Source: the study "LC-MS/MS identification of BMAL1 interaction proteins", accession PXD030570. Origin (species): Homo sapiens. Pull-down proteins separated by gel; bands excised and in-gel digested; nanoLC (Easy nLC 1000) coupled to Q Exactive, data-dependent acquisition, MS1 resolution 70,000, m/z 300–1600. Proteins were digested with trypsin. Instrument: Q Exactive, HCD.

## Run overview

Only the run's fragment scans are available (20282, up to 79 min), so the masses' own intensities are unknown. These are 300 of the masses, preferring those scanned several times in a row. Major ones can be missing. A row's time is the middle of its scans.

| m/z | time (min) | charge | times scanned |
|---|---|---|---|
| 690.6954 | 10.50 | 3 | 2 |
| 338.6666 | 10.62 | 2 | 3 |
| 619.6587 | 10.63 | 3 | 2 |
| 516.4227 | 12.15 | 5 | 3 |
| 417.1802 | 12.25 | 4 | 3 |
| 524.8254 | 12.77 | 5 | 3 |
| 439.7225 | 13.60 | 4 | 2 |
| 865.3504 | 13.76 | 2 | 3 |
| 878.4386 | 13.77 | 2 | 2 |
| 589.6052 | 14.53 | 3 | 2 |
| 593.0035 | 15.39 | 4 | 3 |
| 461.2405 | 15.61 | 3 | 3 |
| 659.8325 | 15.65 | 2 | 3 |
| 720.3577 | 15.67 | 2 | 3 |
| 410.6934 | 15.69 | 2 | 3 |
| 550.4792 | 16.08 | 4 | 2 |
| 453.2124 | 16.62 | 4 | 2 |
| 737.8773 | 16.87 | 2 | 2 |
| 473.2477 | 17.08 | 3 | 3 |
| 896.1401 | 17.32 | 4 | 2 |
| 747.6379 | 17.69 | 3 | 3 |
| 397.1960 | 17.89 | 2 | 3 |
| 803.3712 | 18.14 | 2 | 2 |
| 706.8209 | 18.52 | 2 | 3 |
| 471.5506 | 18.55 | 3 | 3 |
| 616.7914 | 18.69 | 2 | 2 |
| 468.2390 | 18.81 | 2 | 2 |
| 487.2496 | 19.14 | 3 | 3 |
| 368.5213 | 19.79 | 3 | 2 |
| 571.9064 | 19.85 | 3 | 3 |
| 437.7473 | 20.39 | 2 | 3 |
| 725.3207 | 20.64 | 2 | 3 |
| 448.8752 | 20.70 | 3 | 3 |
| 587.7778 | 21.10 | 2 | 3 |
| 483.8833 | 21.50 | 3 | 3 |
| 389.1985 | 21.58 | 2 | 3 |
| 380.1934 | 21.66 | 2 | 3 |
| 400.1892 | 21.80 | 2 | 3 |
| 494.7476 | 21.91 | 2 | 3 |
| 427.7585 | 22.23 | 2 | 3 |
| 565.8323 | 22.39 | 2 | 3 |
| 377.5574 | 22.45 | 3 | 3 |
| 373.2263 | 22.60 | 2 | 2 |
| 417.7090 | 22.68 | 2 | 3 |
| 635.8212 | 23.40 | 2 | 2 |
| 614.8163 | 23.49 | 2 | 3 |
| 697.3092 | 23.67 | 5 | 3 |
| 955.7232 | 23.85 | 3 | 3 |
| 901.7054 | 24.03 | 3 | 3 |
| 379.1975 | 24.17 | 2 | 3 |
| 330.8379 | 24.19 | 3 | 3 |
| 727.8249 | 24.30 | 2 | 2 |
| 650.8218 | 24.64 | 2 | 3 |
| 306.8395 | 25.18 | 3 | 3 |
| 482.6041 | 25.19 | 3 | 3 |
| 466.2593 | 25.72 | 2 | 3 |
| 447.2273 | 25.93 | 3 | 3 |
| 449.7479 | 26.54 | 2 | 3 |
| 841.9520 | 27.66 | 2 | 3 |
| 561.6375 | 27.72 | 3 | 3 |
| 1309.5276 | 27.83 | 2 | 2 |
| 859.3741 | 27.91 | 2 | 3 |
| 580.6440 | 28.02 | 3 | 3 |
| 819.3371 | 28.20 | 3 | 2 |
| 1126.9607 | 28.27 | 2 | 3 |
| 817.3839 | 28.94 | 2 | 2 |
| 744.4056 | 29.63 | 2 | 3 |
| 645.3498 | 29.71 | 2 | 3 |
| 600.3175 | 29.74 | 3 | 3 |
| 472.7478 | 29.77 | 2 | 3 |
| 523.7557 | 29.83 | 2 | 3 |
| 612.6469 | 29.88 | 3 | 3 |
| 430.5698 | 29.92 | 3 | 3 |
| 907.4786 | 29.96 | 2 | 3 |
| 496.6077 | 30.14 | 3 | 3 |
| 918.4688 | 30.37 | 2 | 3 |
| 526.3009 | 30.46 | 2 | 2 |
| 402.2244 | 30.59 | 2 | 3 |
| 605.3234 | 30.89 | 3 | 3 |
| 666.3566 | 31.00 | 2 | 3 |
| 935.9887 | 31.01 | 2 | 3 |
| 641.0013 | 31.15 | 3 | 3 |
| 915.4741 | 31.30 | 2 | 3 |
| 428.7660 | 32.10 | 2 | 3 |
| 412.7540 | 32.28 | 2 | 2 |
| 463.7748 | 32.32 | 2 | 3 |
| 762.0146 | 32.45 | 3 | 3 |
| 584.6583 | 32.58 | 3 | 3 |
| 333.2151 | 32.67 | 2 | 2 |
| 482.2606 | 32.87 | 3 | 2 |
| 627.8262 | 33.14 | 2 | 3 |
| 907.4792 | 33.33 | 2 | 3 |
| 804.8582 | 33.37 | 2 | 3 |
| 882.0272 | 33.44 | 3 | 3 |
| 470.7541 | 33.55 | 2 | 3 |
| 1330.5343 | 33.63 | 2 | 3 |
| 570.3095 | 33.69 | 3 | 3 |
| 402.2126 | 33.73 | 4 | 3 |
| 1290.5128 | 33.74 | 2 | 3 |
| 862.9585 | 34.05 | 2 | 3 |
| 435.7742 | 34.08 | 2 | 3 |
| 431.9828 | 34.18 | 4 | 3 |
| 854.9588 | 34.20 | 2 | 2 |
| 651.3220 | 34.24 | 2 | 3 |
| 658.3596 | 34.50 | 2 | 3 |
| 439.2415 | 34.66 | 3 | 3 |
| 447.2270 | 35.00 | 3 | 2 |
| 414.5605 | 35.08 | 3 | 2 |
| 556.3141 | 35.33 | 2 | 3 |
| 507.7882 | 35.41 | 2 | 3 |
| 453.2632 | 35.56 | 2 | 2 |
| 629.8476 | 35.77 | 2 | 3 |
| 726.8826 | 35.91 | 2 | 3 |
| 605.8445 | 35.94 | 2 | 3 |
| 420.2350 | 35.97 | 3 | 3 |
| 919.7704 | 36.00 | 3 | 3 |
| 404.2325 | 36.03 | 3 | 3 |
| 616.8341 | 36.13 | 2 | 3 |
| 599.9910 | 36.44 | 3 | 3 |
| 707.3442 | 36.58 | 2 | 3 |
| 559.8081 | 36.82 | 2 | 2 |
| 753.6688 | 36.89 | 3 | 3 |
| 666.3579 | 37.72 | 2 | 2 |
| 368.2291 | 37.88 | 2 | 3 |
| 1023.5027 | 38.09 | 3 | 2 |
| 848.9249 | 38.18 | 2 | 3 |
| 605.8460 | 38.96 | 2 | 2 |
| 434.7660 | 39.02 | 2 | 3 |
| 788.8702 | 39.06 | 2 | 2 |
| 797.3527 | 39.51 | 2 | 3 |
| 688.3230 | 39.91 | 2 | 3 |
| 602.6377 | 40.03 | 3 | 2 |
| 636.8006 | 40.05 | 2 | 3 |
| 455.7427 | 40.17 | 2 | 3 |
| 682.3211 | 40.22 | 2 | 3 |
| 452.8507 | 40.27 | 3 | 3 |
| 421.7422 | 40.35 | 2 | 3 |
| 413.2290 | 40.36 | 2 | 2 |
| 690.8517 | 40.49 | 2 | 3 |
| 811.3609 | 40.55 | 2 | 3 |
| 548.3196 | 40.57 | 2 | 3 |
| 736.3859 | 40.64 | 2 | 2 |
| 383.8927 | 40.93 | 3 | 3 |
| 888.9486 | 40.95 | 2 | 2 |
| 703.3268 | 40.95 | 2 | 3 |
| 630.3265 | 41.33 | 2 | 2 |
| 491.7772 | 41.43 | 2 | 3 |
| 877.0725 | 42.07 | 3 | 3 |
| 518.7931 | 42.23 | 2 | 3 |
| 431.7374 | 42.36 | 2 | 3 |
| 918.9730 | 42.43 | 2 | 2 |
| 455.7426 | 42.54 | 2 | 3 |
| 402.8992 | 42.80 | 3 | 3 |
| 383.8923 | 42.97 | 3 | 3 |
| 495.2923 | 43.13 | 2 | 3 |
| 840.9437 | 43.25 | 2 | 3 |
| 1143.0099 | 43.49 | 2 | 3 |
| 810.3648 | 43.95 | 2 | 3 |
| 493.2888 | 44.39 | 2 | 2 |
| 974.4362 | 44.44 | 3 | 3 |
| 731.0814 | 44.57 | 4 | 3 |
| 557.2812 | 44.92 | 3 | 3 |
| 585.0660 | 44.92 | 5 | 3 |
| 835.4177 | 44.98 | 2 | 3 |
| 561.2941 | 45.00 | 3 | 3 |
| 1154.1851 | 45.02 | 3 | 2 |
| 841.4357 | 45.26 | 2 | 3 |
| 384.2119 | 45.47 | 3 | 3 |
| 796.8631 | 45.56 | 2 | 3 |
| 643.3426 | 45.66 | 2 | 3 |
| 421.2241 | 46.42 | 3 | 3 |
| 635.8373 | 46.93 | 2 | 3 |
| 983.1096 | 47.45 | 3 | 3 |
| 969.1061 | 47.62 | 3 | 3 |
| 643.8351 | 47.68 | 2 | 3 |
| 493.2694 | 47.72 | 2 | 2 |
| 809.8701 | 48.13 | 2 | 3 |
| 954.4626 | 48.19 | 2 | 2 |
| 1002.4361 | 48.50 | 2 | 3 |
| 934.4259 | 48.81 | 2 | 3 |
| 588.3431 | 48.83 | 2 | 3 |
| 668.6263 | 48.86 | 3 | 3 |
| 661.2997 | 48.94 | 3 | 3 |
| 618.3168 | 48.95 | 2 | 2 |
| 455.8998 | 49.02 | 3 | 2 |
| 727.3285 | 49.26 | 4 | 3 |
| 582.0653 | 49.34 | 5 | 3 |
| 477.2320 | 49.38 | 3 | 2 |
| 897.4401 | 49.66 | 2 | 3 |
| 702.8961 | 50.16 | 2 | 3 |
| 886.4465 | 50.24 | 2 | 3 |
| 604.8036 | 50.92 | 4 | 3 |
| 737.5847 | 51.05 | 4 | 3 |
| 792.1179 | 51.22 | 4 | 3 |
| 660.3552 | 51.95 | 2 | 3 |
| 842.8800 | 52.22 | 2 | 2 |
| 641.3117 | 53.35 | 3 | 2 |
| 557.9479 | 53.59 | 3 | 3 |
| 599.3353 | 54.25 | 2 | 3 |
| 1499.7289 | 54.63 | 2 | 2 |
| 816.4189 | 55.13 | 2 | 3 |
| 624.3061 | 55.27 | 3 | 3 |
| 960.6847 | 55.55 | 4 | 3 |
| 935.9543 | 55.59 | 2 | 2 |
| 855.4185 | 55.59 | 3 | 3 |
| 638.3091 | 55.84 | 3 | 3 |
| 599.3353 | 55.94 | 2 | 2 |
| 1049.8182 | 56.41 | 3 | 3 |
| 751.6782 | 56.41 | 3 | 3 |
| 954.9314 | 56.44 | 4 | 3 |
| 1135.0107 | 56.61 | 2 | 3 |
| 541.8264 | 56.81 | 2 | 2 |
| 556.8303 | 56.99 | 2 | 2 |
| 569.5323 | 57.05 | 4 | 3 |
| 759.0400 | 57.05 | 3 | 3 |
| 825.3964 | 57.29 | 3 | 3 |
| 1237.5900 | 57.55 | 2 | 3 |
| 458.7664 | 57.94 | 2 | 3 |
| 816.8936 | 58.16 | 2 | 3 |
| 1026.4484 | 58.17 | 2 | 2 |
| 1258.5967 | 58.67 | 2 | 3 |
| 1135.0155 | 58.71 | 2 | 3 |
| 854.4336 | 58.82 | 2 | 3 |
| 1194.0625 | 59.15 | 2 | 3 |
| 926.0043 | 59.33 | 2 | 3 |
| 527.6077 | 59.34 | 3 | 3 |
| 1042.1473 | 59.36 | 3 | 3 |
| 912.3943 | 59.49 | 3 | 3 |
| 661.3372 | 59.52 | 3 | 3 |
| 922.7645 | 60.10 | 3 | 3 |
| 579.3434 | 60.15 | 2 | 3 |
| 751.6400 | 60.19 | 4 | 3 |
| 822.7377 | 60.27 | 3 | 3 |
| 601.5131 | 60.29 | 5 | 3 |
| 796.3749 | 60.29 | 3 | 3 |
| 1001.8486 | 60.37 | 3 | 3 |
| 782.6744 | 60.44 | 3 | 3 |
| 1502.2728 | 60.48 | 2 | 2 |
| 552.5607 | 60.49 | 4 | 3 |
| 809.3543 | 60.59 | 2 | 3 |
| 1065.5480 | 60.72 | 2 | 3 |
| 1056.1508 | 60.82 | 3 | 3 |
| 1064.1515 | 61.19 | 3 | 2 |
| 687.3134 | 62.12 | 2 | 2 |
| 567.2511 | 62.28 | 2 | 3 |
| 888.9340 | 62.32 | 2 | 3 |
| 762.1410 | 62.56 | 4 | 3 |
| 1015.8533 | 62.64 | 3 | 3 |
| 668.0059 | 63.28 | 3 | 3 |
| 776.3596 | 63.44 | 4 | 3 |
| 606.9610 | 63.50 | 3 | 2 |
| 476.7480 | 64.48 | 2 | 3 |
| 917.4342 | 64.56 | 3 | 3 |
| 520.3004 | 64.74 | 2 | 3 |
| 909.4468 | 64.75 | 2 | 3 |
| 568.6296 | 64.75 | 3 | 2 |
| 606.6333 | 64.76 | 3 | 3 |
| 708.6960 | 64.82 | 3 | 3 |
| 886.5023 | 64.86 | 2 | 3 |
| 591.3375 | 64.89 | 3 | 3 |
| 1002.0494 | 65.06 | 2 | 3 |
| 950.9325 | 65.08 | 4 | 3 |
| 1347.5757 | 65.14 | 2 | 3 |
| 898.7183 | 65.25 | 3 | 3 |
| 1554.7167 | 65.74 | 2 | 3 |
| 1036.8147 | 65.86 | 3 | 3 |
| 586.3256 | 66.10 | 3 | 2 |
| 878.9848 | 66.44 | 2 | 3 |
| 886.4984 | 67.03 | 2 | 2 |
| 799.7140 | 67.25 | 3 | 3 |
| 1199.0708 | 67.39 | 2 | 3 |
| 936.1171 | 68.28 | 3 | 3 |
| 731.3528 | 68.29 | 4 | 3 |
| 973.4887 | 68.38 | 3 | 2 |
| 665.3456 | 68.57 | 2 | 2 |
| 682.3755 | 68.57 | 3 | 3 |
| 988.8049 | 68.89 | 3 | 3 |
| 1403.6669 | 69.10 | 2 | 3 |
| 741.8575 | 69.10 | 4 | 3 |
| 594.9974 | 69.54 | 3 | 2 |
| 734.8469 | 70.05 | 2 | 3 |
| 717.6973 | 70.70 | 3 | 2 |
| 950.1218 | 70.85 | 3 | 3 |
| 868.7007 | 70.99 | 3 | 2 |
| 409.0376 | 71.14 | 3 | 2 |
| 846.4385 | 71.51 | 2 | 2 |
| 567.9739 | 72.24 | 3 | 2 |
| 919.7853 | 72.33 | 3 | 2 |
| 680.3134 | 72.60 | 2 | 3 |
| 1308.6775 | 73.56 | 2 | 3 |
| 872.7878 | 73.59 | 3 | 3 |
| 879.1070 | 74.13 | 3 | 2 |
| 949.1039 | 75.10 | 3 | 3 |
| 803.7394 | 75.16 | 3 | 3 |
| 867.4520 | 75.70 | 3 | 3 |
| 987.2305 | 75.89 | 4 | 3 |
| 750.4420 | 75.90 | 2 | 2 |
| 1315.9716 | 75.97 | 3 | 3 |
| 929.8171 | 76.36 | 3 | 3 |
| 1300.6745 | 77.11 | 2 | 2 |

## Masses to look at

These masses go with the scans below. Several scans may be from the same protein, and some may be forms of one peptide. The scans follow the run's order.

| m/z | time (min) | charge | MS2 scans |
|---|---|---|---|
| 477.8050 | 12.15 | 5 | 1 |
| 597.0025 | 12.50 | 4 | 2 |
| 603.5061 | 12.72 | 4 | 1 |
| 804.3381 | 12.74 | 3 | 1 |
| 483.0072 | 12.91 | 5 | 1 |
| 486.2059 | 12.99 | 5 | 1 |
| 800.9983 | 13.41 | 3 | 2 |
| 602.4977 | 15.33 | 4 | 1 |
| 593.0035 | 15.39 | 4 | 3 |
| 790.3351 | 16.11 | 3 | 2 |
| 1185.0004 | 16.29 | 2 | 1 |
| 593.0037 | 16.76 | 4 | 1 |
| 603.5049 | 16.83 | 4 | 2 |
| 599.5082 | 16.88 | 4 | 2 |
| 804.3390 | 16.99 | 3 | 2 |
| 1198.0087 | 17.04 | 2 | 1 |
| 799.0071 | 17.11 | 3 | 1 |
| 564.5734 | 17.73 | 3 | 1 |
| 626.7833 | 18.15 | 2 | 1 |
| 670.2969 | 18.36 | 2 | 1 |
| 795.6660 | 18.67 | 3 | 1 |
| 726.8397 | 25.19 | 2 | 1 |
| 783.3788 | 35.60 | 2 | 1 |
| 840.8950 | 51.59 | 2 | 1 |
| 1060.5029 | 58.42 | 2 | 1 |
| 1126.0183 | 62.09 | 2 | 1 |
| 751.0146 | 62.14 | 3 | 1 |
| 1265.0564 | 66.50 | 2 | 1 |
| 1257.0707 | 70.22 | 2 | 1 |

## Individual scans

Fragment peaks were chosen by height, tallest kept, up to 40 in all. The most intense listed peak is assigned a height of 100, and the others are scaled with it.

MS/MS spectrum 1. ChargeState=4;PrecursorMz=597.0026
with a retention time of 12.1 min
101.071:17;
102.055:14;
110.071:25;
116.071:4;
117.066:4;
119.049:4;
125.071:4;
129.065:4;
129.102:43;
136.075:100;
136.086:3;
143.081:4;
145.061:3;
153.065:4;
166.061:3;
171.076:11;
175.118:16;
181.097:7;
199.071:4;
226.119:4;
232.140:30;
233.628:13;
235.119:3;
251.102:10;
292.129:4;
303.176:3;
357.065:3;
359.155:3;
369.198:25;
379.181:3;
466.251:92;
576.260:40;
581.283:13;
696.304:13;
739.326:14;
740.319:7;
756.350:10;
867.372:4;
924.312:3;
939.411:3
Fragment assignments:
175.118 y1 +R
232.140 y2 +G
369.198 y3 +H
466.251 y4 +P
233.628 y4(2+)
581.283 y5 +D
696.304 y6 +D
576.260 b6
739.326 b7 +Y
117.066 GS-CO internal
145.061 GS internal
235.119 PH internal
292.129 YQ internal
359.155 DKD internal
101.071 imm Q
102.055 imm E
110.071 imm H
136.075 imm Y
Best hit: KGSSTDYQESM[+15.9949]DTDKDDPHGR (99%)
From: Basic helix-loop-helix ARNT-like protein 1 (BMAL1, O00327)

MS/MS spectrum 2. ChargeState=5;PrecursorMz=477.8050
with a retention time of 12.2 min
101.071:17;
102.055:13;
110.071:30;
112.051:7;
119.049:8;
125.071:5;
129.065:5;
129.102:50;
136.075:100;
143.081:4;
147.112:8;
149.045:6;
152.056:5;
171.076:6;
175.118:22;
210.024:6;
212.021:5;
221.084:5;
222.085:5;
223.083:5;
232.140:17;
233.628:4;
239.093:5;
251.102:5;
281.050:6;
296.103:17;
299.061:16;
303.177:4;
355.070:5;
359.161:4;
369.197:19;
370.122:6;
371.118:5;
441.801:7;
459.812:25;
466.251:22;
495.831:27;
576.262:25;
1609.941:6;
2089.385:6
The same neutral mass as scan 1, at another charge and at about the same time. Recurring here: scan 1's b6, y1, y2, y3, y4 and y4(2+).
Fragment assignments:
175.118 y1 +R
232.140 y2 +G
369.197 y3 +H
466.251 y4 +P
233.628 y4(2+)
576.262 b6
101.071 imm Q
102.055 imm E
110.071 imm H
136.075 imm Y
Best hit: KGSSTDYQESM[+15.9949]DTDKDDPHGR (90%)
From: Basic helix-loop-helix ARNT-like protein 1 (BMAL1, O00327)

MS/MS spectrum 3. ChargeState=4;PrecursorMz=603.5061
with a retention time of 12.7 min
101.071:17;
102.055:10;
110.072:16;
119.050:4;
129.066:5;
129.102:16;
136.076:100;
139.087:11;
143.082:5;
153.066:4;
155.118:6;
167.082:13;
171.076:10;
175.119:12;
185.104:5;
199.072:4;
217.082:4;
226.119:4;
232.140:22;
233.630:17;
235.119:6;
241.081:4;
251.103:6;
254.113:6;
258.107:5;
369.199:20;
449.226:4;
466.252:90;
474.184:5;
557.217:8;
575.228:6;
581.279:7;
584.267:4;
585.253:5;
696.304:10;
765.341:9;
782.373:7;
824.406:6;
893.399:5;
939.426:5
Against scan 2, this peptide measures about 26.01 Da heavier. The peaks in common include that scan's y1, y2, y3, y4 and y4(2+).
Fragment assignments:
175.119 y1 +R
232.140 y2 +G
369.199 y3 +H
185.104 y3(2+)
466.252 y4 +P
233.630 y4(2+)
581.279 y5 +D
696.304 y6 +D
824.406 y7 +K
939.426 y8 +D
155.118 b1 +[+26.0157]-K
765.341 b7
893.399 b8 +Q
449.226 y4-NH3
584.267 b6-H2O
585.253 b6-NH3
199.072 TD-H2O internal
217.082 TD internal
235.119 PH internal
258.107 QE internal
474.184 DKDD internal
101.071 imm Q
102.055 imm E
110.072 imm H
136.076 imm Y
Best hit: [+26.0157]-KGSSTDYQESM[+15.9949]DTDKDDPHGR (80%)
From: Basic helix-loop-helix ARNT-like protein 1 (BMAL1, O00327), if the peptide is right

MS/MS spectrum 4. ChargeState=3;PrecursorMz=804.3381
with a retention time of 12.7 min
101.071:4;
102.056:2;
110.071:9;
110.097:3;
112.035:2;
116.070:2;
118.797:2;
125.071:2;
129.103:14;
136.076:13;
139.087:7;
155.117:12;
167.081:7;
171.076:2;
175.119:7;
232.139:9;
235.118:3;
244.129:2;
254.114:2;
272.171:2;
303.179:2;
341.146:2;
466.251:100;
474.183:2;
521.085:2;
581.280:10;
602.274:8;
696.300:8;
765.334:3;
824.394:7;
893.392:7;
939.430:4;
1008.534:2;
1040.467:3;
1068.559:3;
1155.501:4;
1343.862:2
Against scan 2, this peptide measures about 26.00 Da heavier. Recurring here: scan 2's y1, y2 and y4. Moved by the same mass: that scan's b6 to 602.274.
Fragment assignments:
175.119 y1 +R
232.139 y2 +G
466.251 y4 +PH
581.280 y5 +D
696.300 y6 +D
824.394 y7 +K
939.430 y8 +D
1040.467 y9 +T
1155.501 y10 +D
155.117 b1 +[+26.0157]-K
244.129 b5(2+)
602.274 b6 +D
765.334 b7 +Y
893.392 b8 +Q
235.118 PH internal
474.183 DKDD internal
101.071 imm Q
102.056 imm E
110.071 imm H
136.076 imm Y
Best hit: [+26.0157]-KGSSTDYQESM[+15.9949]DTDKDDPHGR (85%)
From: Basic helix-loop-helix ARNT-like protein 1 (BMAL1, O00327)

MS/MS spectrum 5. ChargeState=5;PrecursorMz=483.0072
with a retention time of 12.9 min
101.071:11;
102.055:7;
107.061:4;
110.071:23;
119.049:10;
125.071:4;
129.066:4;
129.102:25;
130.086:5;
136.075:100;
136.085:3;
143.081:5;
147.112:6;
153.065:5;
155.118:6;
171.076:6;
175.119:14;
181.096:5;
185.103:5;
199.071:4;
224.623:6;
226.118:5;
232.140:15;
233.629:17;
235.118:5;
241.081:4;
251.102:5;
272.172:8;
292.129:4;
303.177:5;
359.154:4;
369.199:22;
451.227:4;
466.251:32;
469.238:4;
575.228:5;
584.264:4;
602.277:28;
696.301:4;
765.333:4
Fragment assignments:
175.119 y1 +R
232.140 y2 +G
369.199 y3 +H
185.103 y3(2+)
466.251 y4 +P
233.629 y4(2+)
696.301 y6 +DD
155.118 b1 +[+26.0157]-K
602.277 b6
765.333 b7 +Y
469.238 b5-H2O
584.264 b6-H2O
235.118 PH internal
292.129 YQ internal
359.154 DKD internal
101.071 imm Q
102.055 imm E
110.071 imm H
136.075 imm Y
Best hit: [+26.0157]-KGSSTDYQESM[+15.9949]DTDKDDPHGR (40%)
From: Basic helix-loop-helix ARNT-like protein 1 (BMAL1, O00327), if the peptide is right

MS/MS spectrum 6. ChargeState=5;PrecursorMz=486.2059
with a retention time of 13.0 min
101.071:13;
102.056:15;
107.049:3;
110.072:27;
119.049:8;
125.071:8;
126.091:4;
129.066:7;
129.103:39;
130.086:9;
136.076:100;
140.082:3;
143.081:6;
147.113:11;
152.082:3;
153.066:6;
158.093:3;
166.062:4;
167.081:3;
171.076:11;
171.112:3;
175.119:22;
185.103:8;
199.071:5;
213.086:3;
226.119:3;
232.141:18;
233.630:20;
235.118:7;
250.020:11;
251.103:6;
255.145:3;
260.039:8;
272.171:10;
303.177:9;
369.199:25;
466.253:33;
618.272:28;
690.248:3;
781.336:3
Fragment assignments:
175.119 y1 +R
232.141 y2 +G
369.199 y3 +H
185.103 y3(2+)
466.253 y4 +P
233.630 y4(2+)
171.112 b1 +[+42.0106]-K
618.272 b6
781.336 b7 +Y
158.093 y1-NH3
213.086 DP internal
235.118 PH internal
101.071 imm Q
102.056 imm E
110.072 imm H
136.076 imm Y
Best hit: [+42.0106]-KGSSTDYQESM[+15.9949]DTDKDDPHGR (30%)
From: Basic helix-loop-helix ARNT-like protein 1 (BMAL1, O00327), if the peptide is right

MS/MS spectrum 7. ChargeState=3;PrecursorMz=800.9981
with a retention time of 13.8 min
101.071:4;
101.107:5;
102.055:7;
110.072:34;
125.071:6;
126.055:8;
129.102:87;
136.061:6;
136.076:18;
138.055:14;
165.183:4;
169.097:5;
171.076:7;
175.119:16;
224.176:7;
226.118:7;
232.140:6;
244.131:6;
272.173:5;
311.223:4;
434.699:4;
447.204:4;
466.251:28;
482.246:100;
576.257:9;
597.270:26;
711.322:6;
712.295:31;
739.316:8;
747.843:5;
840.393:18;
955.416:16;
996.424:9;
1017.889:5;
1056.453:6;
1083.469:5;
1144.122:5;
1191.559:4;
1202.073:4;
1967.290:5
Relative to scan 2, the neutral mass is about 15.98 Da heavier. Shared peaks include scan 2's b6, y1 and y2. Moved by the same mass: scan 2's y4 to 482.246.
Fragment assignments:
175.119 y1 +R
232.140 y2 +G
482.246 y4 +PH[+15.9949]
597.270 y5 +D
712.295 y6 +D
840.393 y7 +K
955.416 y8 +D
1056.453 y9 +T
576.257 b6
739.316 b7 +Y
996.424 b9 +QE
1083.469 b10 +S
169.097 b2-NH3
101.107 a1
101.071 imm Q
102.055 imm E
110.072 imm H
136.076 imm Y
Best hit: KGSSTDYQESM[+15.9949]DTDKDDPH[+15.9949]GR (60%); or KGSSTDYQESM[+15.9949]DTDKDDP[+15.9949]HGR (15%)
From: Basic helix-loop-helix ARNT-like protein 1 (BMAL1, O00327), if the peptide is right

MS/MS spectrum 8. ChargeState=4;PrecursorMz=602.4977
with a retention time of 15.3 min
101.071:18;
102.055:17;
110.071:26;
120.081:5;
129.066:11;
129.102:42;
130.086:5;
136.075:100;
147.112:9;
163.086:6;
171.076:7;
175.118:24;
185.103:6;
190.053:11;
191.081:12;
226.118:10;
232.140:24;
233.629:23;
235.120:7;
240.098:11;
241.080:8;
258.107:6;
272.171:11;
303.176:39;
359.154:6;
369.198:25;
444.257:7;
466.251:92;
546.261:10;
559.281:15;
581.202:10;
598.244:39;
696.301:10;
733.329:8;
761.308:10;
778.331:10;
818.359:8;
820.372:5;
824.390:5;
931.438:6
Fragment assignments:
175.118 y1 +R
232.140 y2 +G
369.198 y3 +H
185.103 y3(2+)
466.251 y4 +P
233.629 y4(2+)
696.301 y6 +DD
824.390 y7 +K
598.244 b6
761.308 b7 +Y
235.120 PH internal
240.098 QE-H2O internal
258.107 QE internal
359.154 DKD internal
101.071 imm Q
102.055 imm E
110.071 imm H
136.075 imm Y
Best hit: KGSSTDYQESM[+15.9949]DTDKDDPHGR with a sodium ion in place of a proton (+21.982 Da); the site is not settled (40%)
From: Basic helix-loop-helix ARNT-like protein 1 (BMAL1, O00327), if the peptide is right

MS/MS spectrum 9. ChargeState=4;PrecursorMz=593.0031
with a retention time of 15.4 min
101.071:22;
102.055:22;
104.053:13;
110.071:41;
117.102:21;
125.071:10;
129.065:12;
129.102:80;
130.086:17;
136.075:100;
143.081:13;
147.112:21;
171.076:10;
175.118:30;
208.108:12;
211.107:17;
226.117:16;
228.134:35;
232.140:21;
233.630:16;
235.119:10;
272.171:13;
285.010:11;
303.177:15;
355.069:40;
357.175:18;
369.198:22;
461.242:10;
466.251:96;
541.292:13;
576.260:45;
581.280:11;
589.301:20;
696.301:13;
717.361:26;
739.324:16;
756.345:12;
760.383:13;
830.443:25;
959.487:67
Compared with scan 1, the neutral mass is about 16.00 Da lighter. Shared peaks include scan 1's b7, y1, y2, y3, y4, y4(2+), y5 and y6.
Fragment assignments:
175.118 y1 +R
232.140 y2 +G
369.198 y3 +H
466.251 y4 +P
233.630 y4(2+)
581.280 y5 +D
696.301 y6 +D
576.260 b6
739.324 b7 +Y
235.119 PH internal
101.071 imm Q
102.055 imm E
104.053 imm M
110.071 imm H
136.075 imm Y
Best hit: KGSSTDYQESMDTDKDDPHGR (90%)
From: Basic helix-loop-helix ARNT-like protein 1 (BMAL1, O00327)

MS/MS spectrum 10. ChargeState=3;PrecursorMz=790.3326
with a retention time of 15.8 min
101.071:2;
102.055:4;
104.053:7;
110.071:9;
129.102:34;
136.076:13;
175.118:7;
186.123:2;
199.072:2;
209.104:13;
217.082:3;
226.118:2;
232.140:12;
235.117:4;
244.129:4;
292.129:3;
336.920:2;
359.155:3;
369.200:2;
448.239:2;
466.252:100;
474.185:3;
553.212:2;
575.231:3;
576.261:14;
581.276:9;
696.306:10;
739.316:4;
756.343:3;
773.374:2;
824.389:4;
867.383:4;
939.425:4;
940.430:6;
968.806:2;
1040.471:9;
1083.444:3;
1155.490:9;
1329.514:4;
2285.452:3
The same neutral mass as scan 9, at another charge and at about the same time. The peaks in common include that scan's b6, b7, y1, y2, y3, y4, y5 and y6.
Fragment assignments:
175.118 y1 +R
232.140 y2 +G
369.200 y3 +H
466.252 y4 +P
581.276 y5 +D
696.306 y6 +D
824.389 y7 +K
939.425 y8 +D
1040.471 y9 +T
1155.490 y10 +D
186.123 b2 +KG
576.261 b6
739.316 b7 +Y
867.383 b8 +Q
1083.444 b10 +ES
1329.514 b12 +MD
448.239 y4-H2O
199.072 TD-H2O internal
217.082 TD internal
235.117 PH internal
244.129 DK internal
292.129 YQ internal
359.155 DKD internal
474.185 DKDD internal
101.071 imm Q
102.055 imm E
104.053 imm M
110.071 imm H
136.076 imm Y
Best hit: KGSSTDYQESMDTDKDDPHGR (99%)
From: Basic helix-loop-helix ARNT-like protein 1 (BMAL1, O00327)

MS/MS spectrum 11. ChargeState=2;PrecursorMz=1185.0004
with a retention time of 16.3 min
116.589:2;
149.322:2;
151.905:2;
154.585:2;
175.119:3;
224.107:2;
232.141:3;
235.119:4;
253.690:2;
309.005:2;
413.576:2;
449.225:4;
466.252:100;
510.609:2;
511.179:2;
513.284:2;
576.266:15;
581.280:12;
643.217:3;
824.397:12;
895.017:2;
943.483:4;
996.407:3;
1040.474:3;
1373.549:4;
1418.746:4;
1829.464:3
The same neutral mass as scan 9, in a different charge state. The peaks in common include scan 9's b6, y1, y2, y4 and y5.
Fragment assignments:
175.119 y1 +R
232.141 y2 +G
466.252 y4 +PH
581.280 y5 +D
824.397 y7 +KD
1040.474 y9 +TD
576.266 b6
449.225 y4-NH3
235.119 PH internal
Best hit: KGSSTDYQESMDTDKDDPHGR (90%)
From: Basic helix-loop-helix ARNT-like protein 1 (BMAL1, O00327)

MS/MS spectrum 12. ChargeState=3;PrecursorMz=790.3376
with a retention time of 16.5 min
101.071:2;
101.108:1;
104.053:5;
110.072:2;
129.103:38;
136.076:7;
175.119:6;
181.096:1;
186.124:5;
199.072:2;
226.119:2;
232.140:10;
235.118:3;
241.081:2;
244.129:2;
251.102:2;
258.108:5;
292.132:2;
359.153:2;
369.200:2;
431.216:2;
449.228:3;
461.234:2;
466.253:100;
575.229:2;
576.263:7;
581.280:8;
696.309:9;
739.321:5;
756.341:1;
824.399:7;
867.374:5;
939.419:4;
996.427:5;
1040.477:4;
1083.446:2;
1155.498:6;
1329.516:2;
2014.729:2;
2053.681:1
The same neutral mass as scan 11, in a different charge state and at about the same time. Recurring here: that scan's b6, y1, y2, y4, y5, y7 and y9.
Fragment assignments:
175.119 y1 +R
232.140 y2 +G
369.200 y3 +H
466.253 y4 +P
581.280 y5 +D
696.309 y6 +D
824.399 y7 +K
939.419 y8 +D
1040.477 y9 +T
1155.498 y10 +D
186.124 b2 +KG
461.234 b5 +SST
576.263 b6 +D
739.321 b7 +Y
867.374 b8 +Q
996.427 b9 +E
1083.446 b10 +S
1329.516 b12 +MD
449.228 y4-NH3
101.108 a1
235.118 PH internal
244.129 DK internal
258.108 QE internal
292.132 YQ internal
101.071 imm Q
104.053 imm M
110.072 imm H
136.076 imm Y
Best hit: KGSSTDYQESMDTDKDDPHGR (99%)
From: Basic helix-loop-helix ARNT-like protein 1 (BMAL1, O00327)

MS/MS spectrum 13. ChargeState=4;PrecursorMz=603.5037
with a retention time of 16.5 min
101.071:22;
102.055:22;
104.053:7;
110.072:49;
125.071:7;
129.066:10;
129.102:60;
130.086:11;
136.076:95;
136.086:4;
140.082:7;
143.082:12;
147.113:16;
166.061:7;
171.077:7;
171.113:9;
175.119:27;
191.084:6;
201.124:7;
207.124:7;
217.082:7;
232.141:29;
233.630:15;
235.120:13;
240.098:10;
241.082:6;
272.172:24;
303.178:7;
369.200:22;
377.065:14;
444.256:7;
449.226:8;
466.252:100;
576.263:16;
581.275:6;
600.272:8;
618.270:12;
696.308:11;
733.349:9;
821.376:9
Fragment assignments: none made
Best hit: no peptide assigned

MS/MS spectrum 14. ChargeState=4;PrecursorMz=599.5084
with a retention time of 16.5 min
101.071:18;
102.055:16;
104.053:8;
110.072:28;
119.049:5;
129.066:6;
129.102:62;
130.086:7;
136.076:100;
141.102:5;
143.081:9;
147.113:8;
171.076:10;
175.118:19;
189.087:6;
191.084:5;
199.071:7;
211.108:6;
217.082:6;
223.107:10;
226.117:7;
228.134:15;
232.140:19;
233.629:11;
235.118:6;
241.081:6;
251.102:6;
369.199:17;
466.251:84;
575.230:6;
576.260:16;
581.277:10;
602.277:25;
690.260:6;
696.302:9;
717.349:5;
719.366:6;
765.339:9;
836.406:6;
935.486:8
Fragment assignments: none made
Best hit: unidentified

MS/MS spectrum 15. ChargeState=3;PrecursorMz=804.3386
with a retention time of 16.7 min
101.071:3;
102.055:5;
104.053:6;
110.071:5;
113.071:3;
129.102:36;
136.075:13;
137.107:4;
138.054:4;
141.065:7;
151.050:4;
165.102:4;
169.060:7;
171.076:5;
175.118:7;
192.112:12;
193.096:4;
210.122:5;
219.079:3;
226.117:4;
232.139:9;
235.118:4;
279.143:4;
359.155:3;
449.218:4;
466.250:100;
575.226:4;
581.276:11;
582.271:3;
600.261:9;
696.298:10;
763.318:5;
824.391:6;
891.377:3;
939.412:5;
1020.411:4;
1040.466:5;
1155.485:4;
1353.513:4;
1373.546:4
Fragment assignments:
175.118 y1 +R
232.139 y2 +G
466.250 y4 +PH
581.276 y5 +D
696.298 y6 +D
824.391 y7 +K
939.412 y8 +D
1040.466 y9 +T
1155.485 y10 +D
1373.546 y12 +SM
449.218 y4-NH3
210.122 b2-H2O
600.261 b6-H2O
763.318 b7-H2O
891.377 b8-H2O
1020.411 b9-H2O
1353.513 b12-H2O
219.079 SM internal
235.118 PH internal
359.155 DKD internal
101.071 imm Q
102.055 imm E
104.053 imm M
110.071 imm H
136.075 imm Y
Best hit: [+42.0106]-KGSSTDYQESMDTDKDDPHGR (35%)
From: Basic helix-loop-helix ARNT-like protein 1 (BMAL1, O00327), if the peptide is right

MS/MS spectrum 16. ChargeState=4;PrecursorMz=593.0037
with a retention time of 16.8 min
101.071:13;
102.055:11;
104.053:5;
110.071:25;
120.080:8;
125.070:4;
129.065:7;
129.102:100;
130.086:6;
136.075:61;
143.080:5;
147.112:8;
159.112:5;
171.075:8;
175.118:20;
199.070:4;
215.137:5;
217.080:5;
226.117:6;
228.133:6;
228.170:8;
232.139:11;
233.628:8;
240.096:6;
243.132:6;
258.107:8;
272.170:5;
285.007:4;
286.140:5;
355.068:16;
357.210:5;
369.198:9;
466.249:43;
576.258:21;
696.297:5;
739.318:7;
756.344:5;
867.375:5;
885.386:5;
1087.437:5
The same neutral mass as scan 11, in a different charge state and at about the same time. Shared peaks include scan 11's b6, y1, y2 and y4.
Fragment assignments:
175.118 y1 +R
232.139 y2 +G
369.198 y3 +H
466.249 y4 +P
233.628 y4(2+)
696.297 y6 +DD
576.258 b6
739.318 b7 +Y
867.375 b8 +Q
199.070 TD-H2O internal
217.080 TD internal
240.096 QE-H2O internal
258.107 QE internal
101.071 imm Q
102.055 imm E
104.053 imm M
110.071 imm H
136.075 imm Y
Best hit: KGSSTDYQESMDTDKDDPHGR (90%)
From: Basic helix-loop-helix ARNT-like protein 1 (BMAL1, O00327)

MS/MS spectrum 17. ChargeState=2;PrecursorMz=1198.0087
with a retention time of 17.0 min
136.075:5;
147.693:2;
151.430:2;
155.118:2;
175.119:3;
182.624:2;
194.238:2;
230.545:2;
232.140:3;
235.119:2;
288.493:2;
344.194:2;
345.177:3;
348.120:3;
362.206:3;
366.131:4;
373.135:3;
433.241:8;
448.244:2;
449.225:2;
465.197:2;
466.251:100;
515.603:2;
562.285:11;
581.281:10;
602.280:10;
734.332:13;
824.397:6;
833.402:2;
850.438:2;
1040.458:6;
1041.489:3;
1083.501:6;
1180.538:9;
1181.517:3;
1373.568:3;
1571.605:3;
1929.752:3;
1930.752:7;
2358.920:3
Fragment assignments:
175.119 y1 +R
232.140 y2 +G
466.251 y4 +PH
581.281 y5 +D
824.397 y7 +KD
1040.458 y9 +TD
1373.568 y12 +SMD
155.118 b1 +[+26.0157]-K
602.280 b6
1571.605 b14
1929.752 b17 +KDD
448.244 y4-H2O
449.225 y4-NH3
235.119 PH internal
345.177 TDK internal
348.120 ESM internal
136.075 imm Y
Best hit: [+26.0157]-KGSSTDYQESMDTDKDDPHGR (35%)
From: Basic helix-loop-helix ARNT-like protein 1 (BMAL1, O00327), if the peptide is right

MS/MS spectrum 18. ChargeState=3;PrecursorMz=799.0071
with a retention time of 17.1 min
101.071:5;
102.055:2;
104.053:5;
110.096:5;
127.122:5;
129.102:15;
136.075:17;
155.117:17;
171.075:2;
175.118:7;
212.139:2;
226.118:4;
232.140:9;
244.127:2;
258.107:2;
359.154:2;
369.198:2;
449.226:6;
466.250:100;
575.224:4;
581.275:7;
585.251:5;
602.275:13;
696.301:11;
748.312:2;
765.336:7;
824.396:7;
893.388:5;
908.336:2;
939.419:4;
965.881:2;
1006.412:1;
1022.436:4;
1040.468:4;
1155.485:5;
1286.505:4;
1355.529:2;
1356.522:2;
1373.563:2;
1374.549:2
Relative to scan 4, this peptide measures about 15.99 Da lighter. Recurring here: that scan's y2, y4, y5, y6, y7, y8, y9 and y10.
Fragment assignments:
175.118 y1 +R
232.140 y2 +G
369.198 y3 +H
466.250 y4 +P
581.275 y5 +D
696.301 y6 +D
824.396 y7 +K
939.419 y8 +D
1040.468 y9 +T
1155.485 y10 +D
1373.563 y12 +SM
155.117 b1 +[+26.0157]-K
212.139 b2 +G
244.127 b5(2+) +SST
602.275 b6 +D
765.336 b7 +Y
893.388 b8 +Q
1022.436 b9 +E
1355.529 b12 +SMD
449.226 y4-NH3
1356.522 y12-NH3
585.251 b6-NH3
748.312 b7-NH3
127.122 a1
258.107 QE internal
359.154 DKD internal
101.071 imm Q
102.055 imm E
104.053 imm M
136.075 imm Y
Best hit: [+26.0157]-KGSSTDYQESMDTDKDDPHGR (90%)
From: Basic helix-loop-helix ARNT-like protein 1 (BMAL1, O00327)

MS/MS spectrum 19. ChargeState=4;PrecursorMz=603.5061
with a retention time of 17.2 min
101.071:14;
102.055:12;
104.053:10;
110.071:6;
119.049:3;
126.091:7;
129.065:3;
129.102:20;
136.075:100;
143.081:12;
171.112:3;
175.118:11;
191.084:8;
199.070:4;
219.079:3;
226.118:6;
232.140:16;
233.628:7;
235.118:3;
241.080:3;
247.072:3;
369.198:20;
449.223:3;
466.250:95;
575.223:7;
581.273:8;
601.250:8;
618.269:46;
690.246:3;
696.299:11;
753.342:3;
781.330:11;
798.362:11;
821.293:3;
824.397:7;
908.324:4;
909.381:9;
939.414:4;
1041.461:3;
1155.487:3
Against scan 12, this peptide measures about 42.00 Da heavier. The peaks in common include that scan's y2, y3, y4, y5, y6, y7, y8 and y10. Moved by the same mass: that scan's b6 to 618.269, b7 to 781.330, b8 to 909.381.
Fragment assignments:
175.118 y1 +R
232.140 y2 +G
369.198 y3 +H
466.250 y4 +P
233.628 y4(2+)
581.273 y5 +D
696.299 y6 +D
824.397 y7 +K
939.414 y8 +D
1155.487 y10 +DT
171.112 b1 +[+42.0106]-K
618.269 b6
781.330 b7 +Y
909.381 b8 +Q
449.223 y4-NH3
601.250 b6-NH3
191.084 SM-CO internal
219.079 SM internal
235.118 PH internal
247.072 MD internal
101.071 imm Q
102.055 imm E
104.053 imm M
110.071 imm H
136.075 imm Y
Best hit: [+42.0106]-KGSSTDYQESMDTDKDDPHGR (75%)
From: Basic helix-loop-helix ARNT-like protein 1 (BMAL1, O00327), if the peptide is right

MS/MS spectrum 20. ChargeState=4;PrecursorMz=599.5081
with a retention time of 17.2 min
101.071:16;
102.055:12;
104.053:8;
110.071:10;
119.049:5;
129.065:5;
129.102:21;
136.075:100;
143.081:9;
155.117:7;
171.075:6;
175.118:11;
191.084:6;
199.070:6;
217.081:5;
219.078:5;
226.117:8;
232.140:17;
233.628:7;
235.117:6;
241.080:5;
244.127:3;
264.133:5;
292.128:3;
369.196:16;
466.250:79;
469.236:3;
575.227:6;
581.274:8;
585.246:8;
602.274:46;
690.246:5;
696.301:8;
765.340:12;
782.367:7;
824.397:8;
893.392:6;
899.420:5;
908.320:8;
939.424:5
Same neutral mass as scan 18, in a different charge state and at about the same time. The peaks in common include scan 18's y1, y2, y3, y4, y5, y6, y7 and y8.
Fragment assignments:
175.118 y1 +R
232.140 y2 +G
369.196 y3 +H
466.250 y4 +P
233.628 y4(2+)
581.274 y5 +D
696.301 y6 +D
824.397 y7 +K
939.424 y8 +D
155.117 b1 +[+26.0157]-K
244.127 b5(2+)
602.274 b6 +D
765.340 b7 +Y
893.392 b8 +Q
469.236 b5-H2O
585.246 b6-NH3
191.084 SM-CO internal
199.070 TD-H2O internal
217.081 TD internal
219.078 SM internal
235.117 PH internal
264.133 YQ-CO internal
292.128 YQ internal
101.071 imm Q
102.055 imm E
104.053 imm M
110.071 imm H
136.075 imm Y
Best hit: [+26.0157]-KGSSTDYQESMDTDKDDPHGR (65%)
From: Basic helix-loop-helix ARNT-like protein 1 (BMAL1, O00327), if the peptide is right

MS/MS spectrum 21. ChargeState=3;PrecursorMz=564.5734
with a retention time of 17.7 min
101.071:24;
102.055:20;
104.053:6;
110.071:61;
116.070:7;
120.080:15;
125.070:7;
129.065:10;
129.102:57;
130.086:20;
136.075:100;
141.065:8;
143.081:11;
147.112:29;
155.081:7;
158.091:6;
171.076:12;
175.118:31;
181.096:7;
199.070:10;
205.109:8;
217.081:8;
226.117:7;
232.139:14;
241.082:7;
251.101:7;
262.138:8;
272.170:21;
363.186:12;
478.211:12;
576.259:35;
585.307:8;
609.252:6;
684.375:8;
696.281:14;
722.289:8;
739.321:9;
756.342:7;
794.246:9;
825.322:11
Against scan 10, this peptide measures about 677.28 Da lighter. Shared peaks include that scan's b6 and b7. Moved by the same mass: that scan's y7 to 147.112 (y1 here), y9 to 363.186 (y3 here), y10 to 478.211 (y4 here).
Fragment assignments:
147.112 y1 +K
262.138 y2 +D
363.186 y3 +T
478.211 y4 +D
609.252 y5 +M
696.281 y6 +S
825.322 y7 +E
576.259 b6
739.321 b7 +Y
129.102 y1-H2O
130.086 y1-NH3
722.289 b7-NH3
199.070 TD-H2O internal
217.081 TD internal
101.071 imm Q
102.055 imm E
104.053 imm M
136.075 imm Y
Best hit: KGSSTDYQESMDTDK (99%)
From: Basic helix-loop-helix ARNT-like protein 1 (BMAL1, O00327)

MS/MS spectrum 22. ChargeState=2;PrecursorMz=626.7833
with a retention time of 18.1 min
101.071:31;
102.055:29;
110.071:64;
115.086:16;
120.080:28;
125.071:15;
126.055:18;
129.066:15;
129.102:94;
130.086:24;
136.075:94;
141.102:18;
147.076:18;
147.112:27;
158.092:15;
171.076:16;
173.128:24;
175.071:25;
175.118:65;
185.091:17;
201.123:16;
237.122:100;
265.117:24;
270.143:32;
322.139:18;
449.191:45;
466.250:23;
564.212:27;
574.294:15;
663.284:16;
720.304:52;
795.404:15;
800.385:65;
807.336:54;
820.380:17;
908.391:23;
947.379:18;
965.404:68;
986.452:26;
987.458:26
Fragment assignments:
175.118 y1 +R
449.191 y3 +C[+57.0215]N
564.212 y4 +D
663.284 y5 +V
720.304 y6 +G
807.336 y7 +S
908.391 y8 +T
965.404 y9 +G
175.071 b2 +SS
158.092 y1-NH3
270.143 b3-H2O
147.076 a2
Best hit: SSLGTSGVDC[+57.0215]NR (99%)
From: Basic helix-loop-helix ARNT-like protein 1 (BMAL1, O00327)

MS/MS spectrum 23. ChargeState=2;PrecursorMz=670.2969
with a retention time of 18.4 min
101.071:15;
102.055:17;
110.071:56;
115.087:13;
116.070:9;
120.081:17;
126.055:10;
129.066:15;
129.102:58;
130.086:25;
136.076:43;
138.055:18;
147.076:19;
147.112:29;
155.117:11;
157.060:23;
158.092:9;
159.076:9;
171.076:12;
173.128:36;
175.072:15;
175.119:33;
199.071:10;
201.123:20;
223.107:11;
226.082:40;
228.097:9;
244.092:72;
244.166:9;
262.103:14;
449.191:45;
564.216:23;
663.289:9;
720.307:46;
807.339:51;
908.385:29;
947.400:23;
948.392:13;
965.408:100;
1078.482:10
Relative to scan 22, this peptide measures about 87.03 Da heavier. Shared peaks include that scan's y1, y3, y4, y5, y6, y7, y8 and y9.
Fragment assignments:
175.119 y1 +R
449.191 y3 +C[+57.0215]N
564.216 y4 +D
663.289 y5 +V
720.307 y6 +G
807.339 y7 +S
908.385 y8 +T
965.408 y9 +G
1078.482 y10 +L
175.072 b2 +SS
262.103 b3 +S
158.092 y1-NH3
947.400 y9-H2O
948.392 y9-NH3
157.060 b2-H2O
244.092 b3-H2O
147.076 a2
159.076 GT internal
173.128 SL-CO internal
201.123 SL internal
Best hit: SSSLGTSGVDC[+57.0215]NR (99%)
From: Basic helix-loop-helix ARNT-like protein 1 (BMAL1, O00327)

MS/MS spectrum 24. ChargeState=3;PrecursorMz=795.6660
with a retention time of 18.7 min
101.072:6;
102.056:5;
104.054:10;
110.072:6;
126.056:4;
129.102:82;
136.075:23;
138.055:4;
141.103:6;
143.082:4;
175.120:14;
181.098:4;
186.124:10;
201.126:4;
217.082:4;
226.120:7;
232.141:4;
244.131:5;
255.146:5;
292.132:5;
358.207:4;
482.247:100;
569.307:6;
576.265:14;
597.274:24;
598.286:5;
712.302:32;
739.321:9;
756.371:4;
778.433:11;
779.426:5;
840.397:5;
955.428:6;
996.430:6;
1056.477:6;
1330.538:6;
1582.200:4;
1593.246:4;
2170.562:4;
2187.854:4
Same neutral mass as scan 1, at another charge, but 7 min later. A modification may sit on another residue here, which would move the fragments between the two sites. The peaks in common include that scan's b6, b7, y1 and y2.
Fragment assignments:
175.120 y1 +R
232.141 y2 +G
482.247 y4 +PH[+15.9949]
597.274 y5 +D
712.302 y6 +D
840.397 y7 +K
955.428 y8 +D
1056.477 y9 +T
186.124 b2 +KG
576.265 b6
739.321 b7 +Y
996.430 b9 +QE
255.146 b3-H2O
217.082 TD internal
244.131 DK internal
292.132 YQ internal
101.072 imm Q
102.056 imm E
104.054 imm M
110.072 imm H
136.075 imm Y
Best hit: KGSSTDYQESMDTDKDDPH[+15.9949]GR (70%); or KGSSTDYQESMDTDKDDP[+15.9949]HGR (25%)
From: Basic helix-loop-helix ARNT-like protein 1 (BMAL1, O00327)

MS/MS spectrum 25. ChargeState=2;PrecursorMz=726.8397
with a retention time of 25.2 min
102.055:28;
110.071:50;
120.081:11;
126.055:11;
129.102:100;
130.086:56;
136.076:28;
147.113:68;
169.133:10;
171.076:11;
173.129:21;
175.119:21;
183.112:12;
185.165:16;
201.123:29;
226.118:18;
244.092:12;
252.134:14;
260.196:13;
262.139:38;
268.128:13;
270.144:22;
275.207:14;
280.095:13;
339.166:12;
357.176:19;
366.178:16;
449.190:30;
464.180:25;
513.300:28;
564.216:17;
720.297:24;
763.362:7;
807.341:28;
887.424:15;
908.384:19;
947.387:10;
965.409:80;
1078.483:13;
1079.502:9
Compared with scan 23, the neutral mass is about 113.09 Da heavier. Shared peaks include that scan's y1, y3, y4, y6, y7, y8, y9 and y10.
Fragment assignments:
175.119 y1 +R
449.190 y3 +C[+57.0215]N
564.216 y4 +D
720.297 y6 +GV
807.341 y7 +S
908.384 y8 +T
965.409 y9 +G
1078.483 y10 +L
201.123 b2 +LS
947.387 y9-H2O
183.112 b2-H2O
270.144 b3-H2O
357.176 b4-H2O
173.129 a2
Best hit: LSSSLGTSGVDC[+57.0215]NR (99%)
From: Basic helix-loop-helix ARNT-like protein 1 (BMAL1, O00327)

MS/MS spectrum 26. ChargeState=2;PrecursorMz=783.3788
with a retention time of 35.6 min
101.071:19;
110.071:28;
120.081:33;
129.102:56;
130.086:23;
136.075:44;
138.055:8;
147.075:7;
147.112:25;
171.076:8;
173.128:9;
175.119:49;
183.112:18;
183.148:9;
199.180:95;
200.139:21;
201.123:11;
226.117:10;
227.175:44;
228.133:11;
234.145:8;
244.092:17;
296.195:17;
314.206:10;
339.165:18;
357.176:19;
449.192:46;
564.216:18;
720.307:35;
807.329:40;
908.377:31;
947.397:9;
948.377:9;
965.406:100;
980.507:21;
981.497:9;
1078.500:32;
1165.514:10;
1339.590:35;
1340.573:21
Against scan 25, this peptide measures about 113.08 Da heavier. Recurring here: that scan's y1, y3, y4, y6, y7, y8, y9 and y10. Moved by the same mass: scan 25's b2 to 314.206 (b3 here).
Fragment assignments:
175.119 y1 +R
449.192 y3 +C[+57.0215]N
564.216 y4 +D
720.307 y6 +GV
807.329 y7 +S
908.377 y8 +T
965.406 y9 +G
1078.500 y10 +L
1165.514 y11 +S
1339.590 y13 +SS
227.175 b2 +LL
314.206 b3 +S
947.397 y9-H2O
948.377 y9-NH3
296.195 b3-H2O
199.180 a2
173.128 LS-CO internal
183.112 LS-H2O internal
201.123 LS internal
Best hit: LLSSSLGTSGVDC[+57.0215]NR (99%)
From: Basic helix-loop-helix ARNT-like protein 1 (BMAL1, O00327)

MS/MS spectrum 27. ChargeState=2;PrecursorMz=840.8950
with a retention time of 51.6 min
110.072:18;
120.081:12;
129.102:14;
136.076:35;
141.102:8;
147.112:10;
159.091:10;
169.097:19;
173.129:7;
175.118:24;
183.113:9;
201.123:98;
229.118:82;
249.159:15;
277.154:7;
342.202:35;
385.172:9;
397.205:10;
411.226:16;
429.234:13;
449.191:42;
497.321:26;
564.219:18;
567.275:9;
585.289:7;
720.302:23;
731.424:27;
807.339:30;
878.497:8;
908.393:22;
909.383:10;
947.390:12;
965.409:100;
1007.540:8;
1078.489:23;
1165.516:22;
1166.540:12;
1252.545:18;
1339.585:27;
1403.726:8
Compared with scan 26, the neutral mass is about 115.03 Da heavier. Shared peaks include that scan's y4, y6, y7, y8, y9, y10, y11 and y13. Shifted by that mass: that scan's b2 to 342.202 (b3 here), b3 to 429.234 (b4 here).
Fragment assignments:
175.118 y1 +R
449.191 y3 +C[+57.0215]N
564.219 y4 +D
720.302 y6 +GV
807.339 y7 +S
908.393 y8 +T
965.409 y9 +G
1078.489 y10 +L
1165.516 y11 +S
1252.545 y12 +S
1339.585 y13 +S
229.118 b2 +DL
342.202 b3 +L
429.234 b4 +S
947.390 y9-H2O
411.226 b4-H2O
585.289 b6-H2O
201.123 a2
Best hit: DLLSSSLGTSGVDC[+57.0215]NR (99%)
From: Basic helix-loop-helix ARNT-like protein 1 (BMAL1, O00327)

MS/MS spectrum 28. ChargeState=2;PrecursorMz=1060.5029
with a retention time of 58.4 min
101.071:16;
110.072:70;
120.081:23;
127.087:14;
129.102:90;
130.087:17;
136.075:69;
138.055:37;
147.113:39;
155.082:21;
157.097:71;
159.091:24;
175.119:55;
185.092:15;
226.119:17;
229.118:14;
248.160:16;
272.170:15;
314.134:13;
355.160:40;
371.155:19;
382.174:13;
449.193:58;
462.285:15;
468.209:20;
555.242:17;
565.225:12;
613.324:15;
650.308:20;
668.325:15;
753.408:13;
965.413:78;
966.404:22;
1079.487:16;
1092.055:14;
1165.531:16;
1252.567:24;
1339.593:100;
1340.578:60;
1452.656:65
Against scan 27, the neutral mass is about 439.22 Da heavier. Recurring here: scan 27's y1, y3, y9, y11, y12 and y13. Moved by the same mass: scan 27's b2 to 668.325 (b7 here).
Fragment assignments:
175.119 y1 +R
449.193 y3 +C[+57.0215]N
965.413 y9
1165.531 y11 +SL
1252.567 y12 +S
1339.593 y13 +S
185.092 b2 +SP
555.242 b6
668.325 b7 +L
157.097 a2
127.087 PG-CO internal
155.082 PG internal
229.118 DL internal
314.134 PTD internal
371.155 GPTD internal
468.209 PGPTD internal
Best hit: SPGPTDLLSSSLGTSGVDC[+57.0215]NR (90%)
From: Basic helix-loop-helix ARNT-like protein 1 (BMAL1, O00327)

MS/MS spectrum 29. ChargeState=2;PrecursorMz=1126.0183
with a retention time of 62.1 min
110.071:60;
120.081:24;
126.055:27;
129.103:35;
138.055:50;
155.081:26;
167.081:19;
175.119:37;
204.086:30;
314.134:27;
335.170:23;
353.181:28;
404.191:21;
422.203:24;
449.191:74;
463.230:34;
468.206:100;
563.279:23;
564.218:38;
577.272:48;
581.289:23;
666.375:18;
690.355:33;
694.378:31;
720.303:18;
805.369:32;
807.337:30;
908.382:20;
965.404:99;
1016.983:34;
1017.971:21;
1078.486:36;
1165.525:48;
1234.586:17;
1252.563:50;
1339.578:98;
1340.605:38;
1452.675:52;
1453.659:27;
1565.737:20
Against scan 28, this peptide measures about 131.03 Da heavier. Recurring here: scan 28's y1, y3, y9, y11, y12 and y13.
Fragment assignments:
175.119 y1 +R
449.191 y3 +C[+57.0215]N
564.218 y4 +D
720.303 y6 +GV
807.337 y7 +S
908.382 y8 +T
965.404 y9 +G
1078.486 y10 +L
1165.525 y11 +S
1252.563 y12 +S
1339.578 y13 +S
1452.675 y14 +L
1565.737 y15 +L
1016.983 y20(2+)
155.081 PG internal
314.134 PTD internal
353.181 PGPT internal
468.206 PGPTD internal
581.289 PGPTDL internal
Best hit: MSPGPTDLLSSSLGTSGVDC[+57.0215]NR (99%)
From: Basic helix-loop-helix ARNT-like protein 1 (BMAL1, O00327)

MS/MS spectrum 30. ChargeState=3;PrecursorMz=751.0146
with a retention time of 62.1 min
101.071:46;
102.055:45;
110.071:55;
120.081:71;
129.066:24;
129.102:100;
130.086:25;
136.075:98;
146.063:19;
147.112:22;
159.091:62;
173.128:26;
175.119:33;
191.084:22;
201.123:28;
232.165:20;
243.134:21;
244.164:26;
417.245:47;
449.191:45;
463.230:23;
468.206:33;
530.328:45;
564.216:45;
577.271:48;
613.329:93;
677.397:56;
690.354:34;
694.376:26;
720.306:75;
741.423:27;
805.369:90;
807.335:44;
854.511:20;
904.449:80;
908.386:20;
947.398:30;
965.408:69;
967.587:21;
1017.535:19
The same neutral mass as scan 29, in a different charge state and at about the same time. Shared peaks include that scan's y1, y3, y4, y6, y7, y8 and y9.
Fragment assignments:
175.119 y1 +R
449.191 y3 +C[+57.0215]N
564.216 y4 +D
720.306 y6 +GV
807.335 y7 +S
908.386 y8 +T
965.408 y9 +G
947.398 y9-H2O
191.084 a2
468.206 PGPTD internal
Best hit: MSPGPTDLLSSSLGTSGVDC[+57.0215]NR (90%)
From: Basic helix-loop-helix ARNT-like protein 1 (BMAL1, O00327)

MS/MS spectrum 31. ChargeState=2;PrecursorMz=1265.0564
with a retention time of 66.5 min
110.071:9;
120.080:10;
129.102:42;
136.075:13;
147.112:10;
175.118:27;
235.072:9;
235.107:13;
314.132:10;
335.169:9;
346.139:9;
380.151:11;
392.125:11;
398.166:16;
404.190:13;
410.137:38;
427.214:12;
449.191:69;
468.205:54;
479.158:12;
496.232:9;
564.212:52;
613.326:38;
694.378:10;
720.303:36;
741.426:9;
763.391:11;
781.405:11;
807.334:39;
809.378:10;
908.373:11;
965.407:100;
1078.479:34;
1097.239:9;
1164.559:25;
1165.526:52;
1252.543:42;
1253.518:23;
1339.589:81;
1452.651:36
Relative to scan 29, this peptide measures about 278.08 Da heavier. Recurring here: scan 29's y7, y8, y9, y10, y11, y12, y13 and y14.
Fragment assignments:
175.118 y1 +R
449.191 y3 +C[+57.0215]N
564.212 y4 +D
720.303 y6 +GV
807.334 y7 +S
908.373 y8 +T
965.407 y9 +G
1078.479 y10 +L
1165.526 y11 +S
1252.543 y12 +S
1339.589 y13 +S
1452.651 y14 +L
410.137 b3 +DFM[+15.9949]
346.139 b3-CH4SO
392.125 b3-H2O
479.158 b4-H2O
235.107 a2
235.072 M[+15.9949]S internal
314.132 PTD internal
427.214 PTDL internal
468.205 PGPTD internal
120.080 imm F
Best hit: DFM[+15.9949]SPGPTDLLSSSLGTSGVDC[+57.0215]NR (90%)
From: Basic helix-loop-helix ARNT-like protein 1 (BMAL1, O00327)

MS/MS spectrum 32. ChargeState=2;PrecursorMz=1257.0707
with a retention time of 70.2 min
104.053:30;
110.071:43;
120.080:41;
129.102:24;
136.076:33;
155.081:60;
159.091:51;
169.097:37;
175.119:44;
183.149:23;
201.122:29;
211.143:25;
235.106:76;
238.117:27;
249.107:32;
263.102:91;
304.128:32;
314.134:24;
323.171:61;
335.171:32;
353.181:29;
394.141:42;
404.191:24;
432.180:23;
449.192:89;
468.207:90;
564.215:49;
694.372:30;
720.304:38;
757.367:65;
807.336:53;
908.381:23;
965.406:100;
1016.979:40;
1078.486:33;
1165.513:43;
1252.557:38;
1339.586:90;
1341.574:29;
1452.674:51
Compared with scan 31, the neutral mass is about 15.97 Da lighter. Recurring here: that scan's y7, y8, y9, y10, y11, y12, y13 and y14.
Fragment assignments:
175.119 y1 +R
449.192 y3 +C[+57.0215]N
564.215 y4 +D
720.304 y6 +GV
807.336 y7 +S
908.381 y8 +T
965.406 y9 +G
1078.486 y10 +L
1165.513 y11 +S
1252.557 y12 +S
1339.586 y13 +S
1452.674 y14 +L
1016.979 y20(2+)
263.102 b2 +DF
394.141 b3 +M
235.106 a2
155.081 PG internal
201.122 LS internal
314.134 PTD internal
353.181 PGPT internal
468.207 PGPTD internal
104.053 imm M
120.080 imm F
Best hit: DFMSPGPTDLLSSSLGTSGVDC[+57.0215]NR (99%)
From: Basic helix-loop-helix ARNT-like protein 1 (BMAL1, O00327)

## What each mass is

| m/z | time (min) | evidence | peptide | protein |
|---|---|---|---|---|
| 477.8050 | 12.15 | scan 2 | KGSSTDYQESM[+15.9949]DTDKDDPHGR | BMAL1 |
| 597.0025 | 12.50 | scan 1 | KGSSTDYQESM[+15.9949]DTDKDDPHGR | BMAL1 |
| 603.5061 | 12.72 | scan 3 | [+26.0157]-KGSSTDYQESM[+15.9949]DTDKDDPHGR (uncertain) | BMAL1, if the peptide is right |
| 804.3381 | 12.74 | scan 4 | [+26.0157]-KGSSTDYQESM[+15.9949]DTDKDDPHGR | BMAL1 |
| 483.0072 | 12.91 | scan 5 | [+26.0157]-KGSSTDYQESM[+15.9949]DTDKDDPHGR (only a guess) | BMAL1, if the peptide is right |
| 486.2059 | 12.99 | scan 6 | [+42.0106]-KGSSTDYQESM[+15.9949]DTDKDDPHGR (only a guess) | BMAL1, if the peptide is right |
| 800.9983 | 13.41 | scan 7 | KGSSTDYQESM[+15.9949]DTDKDDPH[+15.9949]GR (uncertain) | BMAL1, if the peptide is right |
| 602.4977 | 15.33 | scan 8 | KGSSTDYQESM[+15.9949]DTDKDDPHGR plus a sodium ion in place of a proton (+21.982 Da), site not determined (only a guess) | BMAL1, if the peptide is right |
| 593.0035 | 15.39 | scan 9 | KGSSTDYQESMDTDKDDPHGR | BMAL1 |
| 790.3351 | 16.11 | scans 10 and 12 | KGSSTDYQESMDTDKDDPHGR | BMAL1 |
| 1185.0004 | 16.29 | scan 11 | KGSSTDYQESMDTDKDDPHGR | BMAL1 |
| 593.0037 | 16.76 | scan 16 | KGSSTDYQESMDTDKDDPHGR | BMAL1 |
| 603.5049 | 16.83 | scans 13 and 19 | [+42.0106]-KGSSTDYQESMDTDKDDPHGR (uncertain) | BMAL1, if the peptide is right |
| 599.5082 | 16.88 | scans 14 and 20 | [+26.0157]-KGSSTDYQESMDTDKDDPHGR (uncertain) | BMAL1, if the peptide is right |
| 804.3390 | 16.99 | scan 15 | [+42.0106]-KGSSTDYQESMDTDKDDPHGR (only a guess) | BMAL1, if the peptide is right |
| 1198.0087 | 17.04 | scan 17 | [+26.0157]-KGSSTDYQESMDTDKDDPHGR (only a guess) | BMAL1, if the peptide is right |
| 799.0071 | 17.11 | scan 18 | [+26.0157]-KGSSTDYQESMDTDKDDPHGR | BMAL1 |
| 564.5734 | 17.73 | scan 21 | KGSSTDYQESMDTDK | BMAL1 |
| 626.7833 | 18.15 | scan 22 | SSLGTSGVDC[+57.0215]NR | BMAL1 |
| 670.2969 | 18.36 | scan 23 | SSSLGTSGVDC[+57.0215]NR | BMAL1 |
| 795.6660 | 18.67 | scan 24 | KGSSTDYQESMDTDKDDPH[+15.9949]GR (site uncertain) | BMAL1 |
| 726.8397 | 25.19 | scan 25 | LSSSLGTSGVDC[+57.0215]NR | BMAL1 |
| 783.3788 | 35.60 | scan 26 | LLSSSLGTSGVDC[+57.0215]NR | BMAL1 |
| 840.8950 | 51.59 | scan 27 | DLLSSSLGTSGVDC[+57.0215]NR | BMAL1 |
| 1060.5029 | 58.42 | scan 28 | SPGPTDLLSSSLGTSGVDC[+57.0215]NR | BMAL1 |
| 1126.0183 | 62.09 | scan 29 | MSPGPTDLLSSSLGTSGVDC[+57.0215]NR | BMAL1 |
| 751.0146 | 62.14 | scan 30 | MSPGPTDLLSSSLGTSGVDC[+57.0215]NR | BMAL1 |
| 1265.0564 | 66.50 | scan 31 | DFM[+15.9949]SPGPTDLLSSSLGTSGVDC[+57.0215]NR | BMAL1 |
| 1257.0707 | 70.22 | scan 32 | DFMSPGPTDLLSSSLGTSGVDC[+57.0215]NR | BMAL1 |

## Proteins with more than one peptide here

- Scans 1, 2, 4, 9, 10, 11, 12, 16, 18, 21, 22, 23, 24, 25, 26, 27, 28, 29, 30, 31 and 32: 10 peptides of Basic helix-loop-helix ARNT-like protein 1 (BMAL1, O00327). These scans cover residues 14-37 and 40-60 of its 626 residues. Scans 3, 5, 6, 7, 8, 15, 17, 19 and 20 may belong here too.